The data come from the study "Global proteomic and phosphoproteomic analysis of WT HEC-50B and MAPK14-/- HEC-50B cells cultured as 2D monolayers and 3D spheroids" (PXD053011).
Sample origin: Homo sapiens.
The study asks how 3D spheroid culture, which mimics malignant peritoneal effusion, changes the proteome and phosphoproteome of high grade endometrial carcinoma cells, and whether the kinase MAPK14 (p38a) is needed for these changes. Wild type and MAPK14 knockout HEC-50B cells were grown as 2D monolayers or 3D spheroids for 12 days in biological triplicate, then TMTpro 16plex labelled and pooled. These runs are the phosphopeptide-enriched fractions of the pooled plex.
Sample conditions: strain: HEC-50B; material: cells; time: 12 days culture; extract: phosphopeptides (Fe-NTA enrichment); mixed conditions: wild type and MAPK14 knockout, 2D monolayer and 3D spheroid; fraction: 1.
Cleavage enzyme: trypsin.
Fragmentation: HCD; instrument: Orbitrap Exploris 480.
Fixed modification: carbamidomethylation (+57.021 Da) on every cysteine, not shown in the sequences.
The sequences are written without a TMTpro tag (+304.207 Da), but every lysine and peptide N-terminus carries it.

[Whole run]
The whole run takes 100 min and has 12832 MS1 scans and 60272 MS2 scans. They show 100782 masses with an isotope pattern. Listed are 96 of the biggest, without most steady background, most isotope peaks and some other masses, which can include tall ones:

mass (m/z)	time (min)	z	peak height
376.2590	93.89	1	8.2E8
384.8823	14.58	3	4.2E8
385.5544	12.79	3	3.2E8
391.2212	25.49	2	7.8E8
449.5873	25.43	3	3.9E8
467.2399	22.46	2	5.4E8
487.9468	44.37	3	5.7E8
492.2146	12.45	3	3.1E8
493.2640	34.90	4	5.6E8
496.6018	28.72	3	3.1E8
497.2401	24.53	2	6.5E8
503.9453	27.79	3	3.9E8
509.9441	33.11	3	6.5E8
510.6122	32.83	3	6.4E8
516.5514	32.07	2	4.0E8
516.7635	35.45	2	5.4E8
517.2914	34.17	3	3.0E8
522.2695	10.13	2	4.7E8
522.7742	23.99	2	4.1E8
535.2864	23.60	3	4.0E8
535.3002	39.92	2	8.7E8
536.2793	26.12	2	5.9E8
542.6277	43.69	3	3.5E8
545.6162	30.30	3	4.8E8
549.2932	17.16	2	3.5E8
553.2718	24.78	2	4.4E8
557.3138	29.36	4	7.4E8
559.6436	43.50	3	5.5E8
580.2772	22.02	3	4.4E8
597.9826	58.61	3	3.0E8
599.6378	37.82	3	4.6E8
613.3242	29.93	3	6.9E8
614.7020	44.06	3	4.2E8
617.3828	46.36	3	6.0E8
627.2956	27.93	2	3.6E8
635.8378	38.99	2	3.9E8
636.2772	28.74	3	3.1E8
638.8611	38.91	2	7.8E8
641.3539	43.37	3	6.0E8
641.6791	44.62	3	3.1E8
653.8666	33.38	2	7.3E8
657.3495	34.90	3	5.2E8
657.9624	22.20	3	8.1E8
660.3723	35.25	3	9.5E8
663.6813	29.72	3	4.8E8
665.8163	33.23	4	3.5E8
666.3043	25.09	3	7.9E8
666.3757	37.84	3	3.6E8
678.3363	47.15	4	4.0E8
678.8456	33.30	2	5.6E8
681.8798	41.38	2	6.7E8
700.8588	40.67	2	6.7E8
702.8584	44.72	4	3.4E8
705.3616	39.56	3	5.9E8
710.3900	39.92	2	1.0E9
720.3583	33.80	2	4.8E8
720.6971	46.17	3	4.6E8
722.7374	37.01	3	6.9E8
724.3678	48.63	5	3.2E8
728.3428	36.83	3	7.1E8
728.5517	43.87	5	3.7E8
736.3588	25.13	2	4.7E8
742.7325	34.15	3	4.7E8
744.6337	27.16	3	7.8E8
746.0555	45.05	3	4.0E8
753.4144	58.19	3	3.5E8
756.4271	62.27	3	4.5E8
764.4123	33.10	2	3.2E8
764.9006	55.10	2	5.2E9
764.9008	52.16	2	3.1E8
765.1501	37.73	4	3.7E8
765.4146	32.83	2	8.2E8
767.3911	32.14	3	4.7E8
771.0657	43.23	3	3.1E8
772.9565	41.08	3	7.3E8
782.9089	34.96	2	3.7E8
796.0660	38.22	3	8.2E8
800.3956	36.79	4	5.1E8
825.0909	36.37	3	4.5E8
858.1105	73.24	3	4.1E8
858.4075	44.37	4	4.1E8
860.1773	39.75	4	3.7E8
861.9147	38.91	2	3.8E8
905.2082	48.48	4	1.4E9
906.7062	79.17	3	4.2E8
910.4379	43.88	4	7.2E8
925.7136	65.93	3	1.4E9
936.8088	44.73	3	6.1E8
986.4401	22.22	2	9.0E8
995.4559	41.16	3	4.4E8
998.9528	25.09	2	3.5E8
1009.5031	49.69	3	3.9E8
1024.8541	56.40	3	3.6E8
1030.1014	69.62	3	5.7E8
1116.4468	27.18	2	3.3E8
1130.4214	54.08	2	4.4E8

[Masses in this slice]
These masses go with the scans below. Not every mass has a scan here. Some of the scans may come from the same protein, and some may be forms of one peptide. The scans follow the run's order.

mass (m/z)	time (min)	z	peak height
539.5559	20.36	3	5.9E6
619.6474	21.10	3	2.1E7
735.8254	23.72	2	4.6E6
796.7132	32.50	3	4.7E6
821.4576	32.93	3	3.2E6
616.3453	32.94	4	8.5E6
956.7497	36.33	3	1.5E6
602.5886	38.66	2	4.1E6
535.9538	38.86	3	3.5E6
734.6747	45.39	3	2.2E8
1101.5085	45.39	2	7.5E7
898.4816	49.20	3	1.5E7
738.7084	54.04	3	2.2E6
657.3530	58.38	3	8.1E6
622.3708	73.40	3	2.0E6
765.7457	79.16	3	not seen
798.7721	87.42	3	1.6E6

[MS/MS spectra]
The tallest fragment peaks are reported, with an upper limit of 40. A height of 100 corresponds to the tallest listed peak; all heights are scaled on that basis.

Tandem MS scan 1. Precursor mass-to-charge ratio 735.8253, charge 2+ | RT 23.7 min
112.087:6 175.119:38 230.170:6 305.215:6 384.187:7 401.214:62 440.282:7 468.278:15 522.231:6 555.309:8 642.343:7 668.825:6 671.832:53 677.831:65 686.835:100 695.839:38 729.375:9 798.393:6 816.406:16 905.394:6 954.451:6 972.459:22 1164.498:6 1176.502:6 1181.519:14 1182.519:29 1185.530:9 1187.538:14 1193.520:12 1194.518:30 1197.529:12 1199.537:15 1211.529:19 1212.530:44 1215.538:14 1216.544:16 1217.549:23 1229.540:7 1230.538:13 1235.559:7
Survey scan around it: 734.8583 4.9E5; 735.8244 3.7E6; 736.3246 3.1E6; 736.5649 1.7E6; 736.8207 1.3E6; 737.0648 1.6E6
Annotated peaks: 175.119 -> y1; 401.214 -> y3; 468.278 -> b1; 555.309 -> b2; 642.343 -> b3; 729.375 -> b4; 816.406 -> b5; 384.187 -> y3-17; 905.394 -> y9-98; 798.393 -> b5-18; 972.459 -> b7-98; 440.282 -> a1; 686.835 -> precursor-98^2; 112.087 -> immonium R-17; 305.215 -> whole tag
Proposed peptide: YSSSSSS[Phospho]PER, probability 0.95
Source protein: Isoform 2 of Zinc finger Ran-binding domain-containing protein 2 (ZRANB2, O95218-2) (or a close relative)

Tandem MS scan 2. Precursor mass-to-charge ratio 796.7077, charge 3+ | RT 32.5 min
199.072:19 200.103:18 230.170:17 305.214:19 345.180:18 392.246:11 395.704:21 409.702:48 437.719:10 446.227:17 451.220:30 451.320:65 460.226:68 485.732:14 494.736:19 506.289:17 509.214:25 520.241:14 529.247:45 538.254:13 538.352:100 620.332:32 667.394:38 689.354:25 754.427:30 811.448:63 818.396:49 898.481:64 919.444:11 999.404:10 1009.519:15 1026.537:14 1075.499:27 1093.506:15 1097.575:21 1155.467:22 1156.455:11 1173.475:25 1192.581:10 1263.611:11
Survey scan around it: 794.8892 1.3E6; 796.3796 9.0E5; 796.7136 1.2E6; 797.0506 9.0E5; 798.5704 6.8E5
Annotated peaks: 451.320 -> y1; 538.352 -> y2; 667.394 -> y3; 754.427 -> y4; 811.448 -> y5; 898.481 -> y6; 1026.537 -> y7; 1097.575 -> y8; 392.246 -> b1; 506.289 -> b2; 620.332 -> b3; 1009.519 -> y7-17; 689.354 -> b4-98; 818.396 -> b5-98; 919.444 -> b6-98; 999.404 -> b6-18; 1093.506 -> b8-98; 1173.475 -> b8-18; 1192.581 -> b9-98; 1263.611 -> b10-98; 200.103 -> AQ internal; 345.180 -> SSVA internal; 305.214 -> whole tag
Proposed peptide: SNNS[Phospho]ETSSVAQSGSESK isolated at M+1, probability 0.90
Source protein: E3 SUMO-protein ligase RanBP2 (RANBP2, P49792) (or a close relative)

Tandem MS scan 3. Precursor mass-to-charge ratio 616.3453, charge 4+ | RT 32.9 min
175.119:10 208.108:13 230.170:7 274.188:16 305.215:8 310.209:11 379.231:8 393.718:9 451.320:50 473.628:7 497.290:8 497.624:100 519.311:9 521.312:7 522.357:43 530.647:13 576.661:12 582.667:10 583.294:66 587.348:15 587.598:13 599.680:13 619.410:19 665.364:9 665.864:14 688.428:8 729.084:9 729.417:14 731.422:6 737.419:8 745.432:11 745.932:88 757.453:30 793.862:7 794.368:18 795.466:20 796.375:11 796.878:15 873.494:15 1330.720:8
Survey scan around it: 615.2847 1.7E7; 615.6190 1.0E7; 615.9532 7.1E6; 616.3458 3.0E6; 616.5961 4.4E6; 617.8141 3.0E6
Annotated peaks: 451.320 -> y1; 522.357 -> y2; 619.410 -> y3; 310.209 -> y3^2; 745.932 -> b7^2; 497.624 -> b7^3; 795.466 -> b8^2; 530.647 -> b8^3; 737.419 -> b7-17^2; 873.494 -> b10-98^2; 305.215 -> whole tag
Proposed peptide: KRPEQQDVSS[Phospho]PAK, probability 0.85; else KRPEQQDVS[Phospho]SPAK, probability 0.10
Same sequence; the site is what is uncertain.
Source protein: Serine/threonine-protein kinase WNK2 (WNK2, Q9Y3S1)

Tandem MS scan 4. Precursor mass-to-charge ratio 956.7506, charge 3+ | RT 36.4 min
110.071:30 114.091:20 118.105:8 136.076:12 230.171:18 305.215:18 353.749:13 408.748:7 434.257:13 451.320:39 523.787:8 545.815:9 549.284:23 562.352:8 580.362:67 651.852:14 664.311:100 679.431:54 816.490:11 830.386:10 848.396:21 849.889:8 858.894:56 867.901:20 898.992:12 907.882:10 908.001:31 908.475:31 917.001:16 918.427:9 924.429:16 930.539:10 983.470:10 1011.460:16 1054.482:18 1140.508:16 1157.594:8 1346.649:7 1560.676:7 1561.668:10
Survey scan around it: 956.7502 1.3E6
Annotated peaks: 451.320 -> y1; 580.362 -> y2; 679.431 -> y3; 816.490 -> y4; 408.748 -> y4^2; 930.539 -> y6; 1346.649 -> y10; 434.257 -> b1; 549.284 -> b2; 664.311 -> b3; 848.396 -> b5; 1011.460 -> b6; 1140.508 -> b7; 562.352 -> y2-18; 830.386 -> b5-18; 983.470 -> a6; 110.071 -> immonium H; 136.076 -> immonium Y; 305.215 -> whole tag
Proposed peptide: EDDPSYEQSS[Phospho]GEDDGGHVEK, probability 0.50; else EDDPSYEQS[Phospho]SGEDDGGHVEK, probability 0.50
Same sequence; the site is what is uncertain.
Source protein: S100P-binding protein (S100PBP, Q96BU1)

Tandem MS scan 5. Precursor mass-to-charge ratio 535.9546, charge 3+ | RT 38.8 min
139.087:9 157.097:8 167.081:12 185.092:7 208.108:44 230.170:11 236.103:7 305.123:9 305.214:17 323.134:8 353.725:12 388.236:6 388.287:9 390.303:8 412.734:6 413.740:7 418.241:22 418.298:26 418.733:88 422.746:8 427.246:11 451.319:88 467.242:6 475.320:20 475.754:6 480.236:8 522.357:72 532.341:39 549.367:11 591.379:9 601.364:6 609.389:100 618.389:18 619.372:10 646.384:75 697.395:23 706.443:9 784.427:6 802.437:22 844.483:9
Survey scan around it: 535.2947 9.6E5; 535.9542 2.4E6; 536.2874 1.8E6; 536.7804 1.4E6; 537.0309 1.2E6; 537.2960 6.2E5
Annotated peaks: 451.319 -> y1; 522.357 -> y2; 609.389 -> y3; 706.443 -> y4; 353.725 -> y4^2; 418.298 -> b1; 475.320 -> b2; 532.341 -> b3; 646.384 -> b4; 591.379 -> y3-18; 388.236 -> y5-98^2; 802.437 -> b6-98; 390.303 -> a1; 618.389 -> a4; 157.097 -> PS-28 internal; 167.081 -> PS-18 internal; 185.092 -> PS internal; 305.214 -> whole tag
Proposed peptide: LGGNSS[Phospho]PSAK, probability 0.90; else LGGNS[Phospho]SPSAK, probability 0.05
Same sequence; the site is what is uncertain.
Source protein: Large ribosomal subunit protein P2 (RPLP2, P05387)

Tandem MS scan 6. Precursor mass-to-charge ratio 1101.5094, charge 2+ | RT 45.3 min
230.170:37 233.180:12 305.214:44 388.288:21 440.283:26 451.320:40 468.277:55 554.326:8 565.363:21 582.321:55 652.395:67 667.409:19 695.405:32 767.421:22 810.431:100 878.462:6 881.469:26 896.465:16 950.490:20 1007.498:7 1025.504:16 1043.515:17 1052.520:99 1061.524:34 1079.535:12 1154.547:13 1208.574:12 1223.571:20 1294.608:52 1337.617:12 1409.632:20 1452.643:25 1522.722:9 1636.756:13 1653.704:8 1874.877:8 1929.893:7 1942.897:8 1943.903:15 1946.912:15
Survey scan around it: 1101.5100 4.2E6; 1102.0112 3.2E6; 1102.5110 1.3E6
Annotated peaks: 451.320 -> y1; 565.363 -> y2; 652.395 -> y3; 767.421 -> y4; 896.465 -> y5; 1025.504 -> y6; 1154.547 -> y7; 468.277 -> b1; 582.321 -> b2; 695.405 -> b3; 810.431 -> b4; 881.469 -> b5; 1007.498 -> y6-18; 1223.571 -> y8-98; 1294.608 -> y9-98; 1409.632 -> y10-98; 1522.722 -> y11-98; 1636.756 -> y12-98; 950.490 -> b6-98; 1079.535 -> b7-98; 1208.574 -> b8-98; 1337.617 -> b9-98; 1452.643 -> b10-98; 440.283 -> a1; 554.326 -> a2; 667.409 -> a3; 1052.520 -> precursor-98^2; 305.214 -> whole tag
Proposed peptide: YNLDAS[Phospho]EEEDSNK, probability 0.99
Source protein: Isoform 2 of Zinc finger Ran-binding domain-containing protein 2 (ZRANB2, O95218-2) (or a close relative)

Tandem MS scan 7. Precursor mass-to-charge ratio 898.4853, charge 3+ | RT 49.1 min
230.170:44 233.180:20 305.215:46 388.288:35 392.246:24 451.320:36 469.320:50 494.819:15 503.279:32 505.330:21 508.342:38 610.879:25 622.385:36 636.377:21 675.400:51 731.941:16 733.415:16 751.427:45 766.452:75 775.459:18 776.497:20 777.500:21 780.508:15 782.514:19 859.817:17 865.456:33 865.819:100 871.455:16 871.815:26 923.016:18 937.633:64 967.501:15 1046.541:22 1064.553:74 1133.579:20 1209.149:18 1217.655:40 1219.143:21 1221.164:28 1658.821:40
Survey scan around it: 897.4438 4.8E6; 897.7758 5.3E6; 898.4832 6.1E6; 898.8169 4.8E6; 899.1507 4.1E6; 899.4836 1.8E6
Annotated peaks: 451.320 -> y1; 508.342 -> y2; 622.385 -> y3; 751.427 -> y4; 967.501 -> y6; 1064.553 -> y7; 392.246 -> b1; 505.330 -> b2; 937.633 -> b3; 469.320 -> b3^2; 610.879 -> b6^2; 675.400 -> b7^2; 731.941 -> b8^2; 733.415 -> y4-18; 1046.541 -> y7-18; 1133.579 -> y8-98; 1658.821 -> y13-98; 766.452 -> b9-98^2; 923.016 -> b12-98^2; 865.819 -> precursor-98^3; 305.215 -> whole tag
Proposed peptide: SLKPGEELS[Phospho]PTDENGK, probability 0.90
Source protein: Aldo-keto reductase family 1 member C3 (AKR1C3, P42330)

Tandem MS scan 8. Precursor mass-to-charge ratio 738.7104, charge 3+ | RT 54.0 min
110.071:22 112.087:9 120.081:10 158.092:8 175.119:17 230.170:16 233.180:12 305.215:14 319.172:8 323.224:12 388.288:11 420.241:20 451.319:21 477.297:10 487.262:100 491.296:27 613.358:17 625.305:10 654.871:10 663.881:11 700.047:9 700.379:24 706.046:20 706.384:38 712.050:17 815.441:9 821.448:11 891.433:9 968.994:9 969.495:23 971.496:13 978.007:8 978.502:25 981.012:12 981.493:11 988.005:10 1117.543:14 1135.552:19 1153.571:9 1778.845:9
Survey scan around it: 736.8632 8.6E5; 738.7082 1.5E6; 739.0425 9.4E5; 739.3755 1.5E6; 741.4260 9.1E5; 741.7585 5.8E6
Annotated peaks: 175.119 -> y1; 319.172 -> y3; 487.262 -> y5; 420.241 -> b1; 491.296 -> b3^2; 613.358 -> b5^2; 663.881 -> b6^2; 158.092 -> y1-17; 891.433 -> y9-98; 1135.552 -> y11-98; 654.871 -> b6-18^2; 815.441 -> b9-98^2; 706.046 -> precursor-98^3; 112.087 -> immonium R-17; 120.081 -> immonium F; 305.215 -> whole tag; 706.384 -> precursor-98^3+i
Proposed peptide: DKEPFTFSS[Phospho]PASGR, probability 0.80; else DKEPFTFS[Phospho]SPASGR, probability 0.15
Same sequence; the site is what is uncertain.
Source protein: Transcription initiation factor TFIID subunit 2 (TAF2, Q6P1X5)

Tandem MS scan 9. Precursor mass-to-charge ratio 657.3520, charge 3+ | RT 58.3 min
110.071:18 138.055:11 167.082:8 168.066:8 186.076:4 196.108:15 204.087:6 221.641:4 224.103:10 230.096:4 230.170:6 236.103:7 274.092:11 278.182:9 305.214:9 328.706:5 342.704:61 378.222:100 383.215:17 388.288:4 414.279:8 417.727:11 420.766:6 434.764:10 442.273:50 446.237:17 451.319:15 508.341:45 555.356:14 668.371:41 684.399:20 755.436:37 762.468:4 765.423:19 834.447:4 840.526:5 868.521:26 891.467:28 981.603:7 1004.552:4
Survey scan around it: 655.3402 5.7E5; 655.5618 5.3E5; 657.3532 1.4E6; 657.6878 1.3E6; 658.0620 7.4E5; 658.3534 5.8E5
Annotated peaks: 451.319 -> y1; 508.341 -> y2; 668.371 -> y3; 765.423 -> y4; 383.215 -> y4^2; 442.273 -> b1; 221.641 -> b1^2; 555.356 -> b2; 278.182 -> b2^2; 684.399 -> b3; 342.704 -> b3^2; 755.436 -> b4; 378.222 -> b4^2; 868.521 -> b5; 434.764 -> b5^2; 981.603 -> b6; 834.447 -> y5-98; 417.727 -> y5-98^2; 891.467 -> y6-98; 446.237 -> y6-98^2; 1004.552 -> y7-98; 414.279 -> a1; 840.526 -> a5; 110.071 -> immonium H; 305.214 -> whole tag
Proposed peptide: HIEALLGS[Phospho]PCGK, probability 0.99
Source protein: Isoform 3 of Cysteine--tRNA ligase, cytoplasmic (CARS1, P49589-3)

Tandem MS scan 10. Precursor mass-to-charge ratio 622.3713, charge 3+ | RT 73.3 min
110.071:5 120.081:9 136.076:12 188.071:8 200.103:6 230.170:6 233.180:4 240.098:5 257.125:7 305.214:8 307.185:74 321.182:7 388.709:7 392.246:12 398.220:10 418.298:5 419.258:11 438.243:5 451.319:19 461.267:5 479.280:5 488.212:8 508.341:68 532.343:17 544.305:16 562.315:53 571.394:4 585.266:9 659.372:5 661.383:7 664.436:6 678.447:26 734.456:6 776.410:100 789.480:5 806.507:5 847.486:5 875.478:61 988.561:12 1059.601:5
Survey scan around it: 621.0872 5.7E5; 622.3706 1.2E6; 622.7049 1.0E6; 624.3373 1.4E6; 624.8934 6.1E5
Annotated peaks: 451.319 -> y1; 508.341 -> y2; 678.447 -> y4; 806.507 -> y5; 419.258 -> b1; 532.343 -> b2; 661.383 -> b3; 776.410 -> b4; 875.478 -> b5; 988.561 -> b6; 1059.601 -> b7; 789.480 -> y5-17; 847.486 -> a5; 200.103 -> AQ internal; 257.125 -> AQG internal; 305.214 -> whole tag
Proposed peptide: NIEDVIAQGIGK, probability 0.99
Source protein: Large ribosomal subunit protein P2 (RPLP2, P05387)

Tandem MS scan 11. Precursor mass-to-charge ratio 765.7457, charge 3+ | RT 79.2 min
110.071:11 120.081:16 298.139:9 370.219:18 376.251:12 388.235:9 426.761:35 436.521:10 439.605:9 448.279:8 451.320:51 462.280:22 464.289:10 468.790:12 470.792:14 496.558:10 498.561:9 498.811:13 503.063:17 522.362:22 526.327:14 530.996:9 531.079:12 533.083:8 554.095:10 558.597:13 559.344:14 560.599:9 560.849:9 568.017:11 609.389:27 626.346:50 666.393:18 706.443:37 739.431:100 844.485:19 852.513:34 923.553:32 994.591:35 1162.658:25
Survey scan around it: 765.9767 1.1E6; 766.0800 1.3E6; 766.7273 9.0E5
Relative to scan 5, the neutral mass is about 689.37 Da heavier. The peaks in common include scan 5's y1, y2, y3 and y4.
Annotated peaks: 451.320 -> y1; 522.362 -> y2; 609.389 -> y3; 706.443 -> y4; 376.251 -> b1; 626.346 -> b3; 739.431 -> b4; 852.513 -> b5; 923.553 -> b6; 994.591 -> b7; 388.235 -> y5-98^2
Proposed peptide: ASYLLAALGGNSS[Phospho]PSAK, probability 0.95; else ASYLLAALGGNS[Phospho]SPSAK, probability 0.05
Same sequence; the site is what is uncertain.
Source protein: Large ribosomal subunit protein P2 (RPLP2, P05387)

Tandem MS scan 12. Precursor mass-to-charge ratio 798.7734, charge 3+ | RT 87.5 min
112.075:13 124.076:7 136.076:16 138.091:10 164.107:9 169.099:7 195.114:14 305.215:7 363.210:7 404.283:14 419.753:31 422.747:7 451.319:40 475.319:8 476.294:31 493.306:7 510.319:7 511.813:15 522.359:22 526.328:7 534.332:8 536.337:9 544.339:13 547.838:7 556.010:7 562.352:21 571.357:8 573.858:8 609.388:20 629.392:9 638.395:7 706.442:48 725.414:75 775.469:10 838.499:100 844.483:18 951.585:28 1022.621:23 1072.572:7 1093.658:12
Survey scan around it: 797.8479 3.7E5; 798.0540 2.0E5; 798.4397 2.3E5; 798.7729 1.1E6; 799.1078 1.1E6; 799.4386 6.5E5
Compared with scan 11, this peptide measures about 99.08 Da heavier. The peaks in common include scan 11's y1, y2, y3 and y4. Moved by the same mass: that scan's b3 to 725.414 (b4 here), b4 to 838.499 (b5 here), b5 to 951.585 (b6 here), b6 to 1022.621 (b7 here), b7 to 1093.658 (b8 here).
Annotated peaks: 451.319 -> y1; 522.359 -> y2; 609.388 -> y3; 706.442 -> y4; 404.283 -> b1; 475.319 -> b2; 562.352 -> b3; 725.414 -> b4; 838.499 -> b5; 951.585 -> b6; 1022.621 -> b7; 1093.658 -> b8; 775.469 -> y5-98; 544.339 -> b3-18; 136.076 -> immonium Y; 305.215 -> whole tag
Proposed peptide: VASYLLAALGGNSS[Phospho]PSAK, probability 0.90; else VASYLLAALGGNS[Phospho]SPSAK, probability 0.05
Same sequence; the site is what is uncertain.
Source protein: Large ribosomal subunit protein P2 (RPLP2, P05387)

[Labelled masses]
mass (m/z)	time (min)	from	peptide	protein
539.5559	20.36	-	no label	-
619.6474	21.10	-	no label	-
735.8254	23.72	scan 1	YSSSSSS[Phospho]PER	ZRANB2 (or a close relative)
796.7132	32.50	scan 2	SNNS[Phospho]ETSSVAQSGSESK isolated at M+1	RANBP2 (or a close relative)
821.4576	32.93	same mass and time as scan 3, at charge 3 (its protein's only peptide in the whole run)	KRPEQQDVSS[Phospho]PAK (site uncertain)	WNK2 (rests on one peptide)
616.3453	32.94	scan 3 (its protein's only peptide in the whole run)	KRPEQQDVSS[Phospho]PAK (site uncertain)	WNK2 (rests on one peptide)
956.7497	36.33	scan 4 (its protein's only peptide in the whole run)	EDDPSYEQSS[Phospho]GEDDGGHVEK (site uncertain)	S100PBP (rests on one peptide)
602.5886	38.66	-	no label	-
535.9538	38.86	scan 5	LGGNSS[Phospho]PSAK (site uncertain)	RPLP2
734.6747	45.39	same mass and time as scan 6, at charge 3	YNLDAS[Phospho]EEEDSNK	ZRANB2 (or a close relative)
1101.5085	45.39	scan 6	YNLDAS[Phospho]EEEDSNK	ZRANB2 (or a close relative)
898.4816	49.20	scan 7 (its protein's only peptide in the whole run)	SLKPGEELS[Phospho]PTDENGK	AKR1C3 (rests on one peptide)
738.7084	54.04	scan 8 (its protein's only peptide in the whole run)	DKEPFTFSS[Phospho]PASGR (site uncertain)	TAF2 (rests on one peptide)
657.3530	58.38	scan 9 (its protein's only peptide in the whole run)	HIEALLGS[Phospho]PCGK	CARS1 (rests on one peptide)
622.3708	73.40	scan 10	NIEDVIAQGIGK	RPLP2
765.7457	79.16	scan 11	ASYLLAALGGNSS[Phospho]PSAK (site uncertain)	RPLP2
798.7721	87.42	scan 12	VASYLLAALGGNSS[Phospho]PSAK (site uncertain)	RPLP2

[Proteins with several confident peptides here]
- Scans 1 and 6: 2 peptides of Isoform 2 of Zinc finger Ran-binding domain-containing protein 2 (ZRANB2, O95218-2). These scans cover residues 183-195 and 274-283 of its 320 residues. Each could also come from a close relative.
- Scans 5, 10, 11 and 12: 4 peptides of Large ribosomal subunit protein P2 (RPLP2, P05387). These scans cover residues 4-21 and 50-61 of its 115 residues.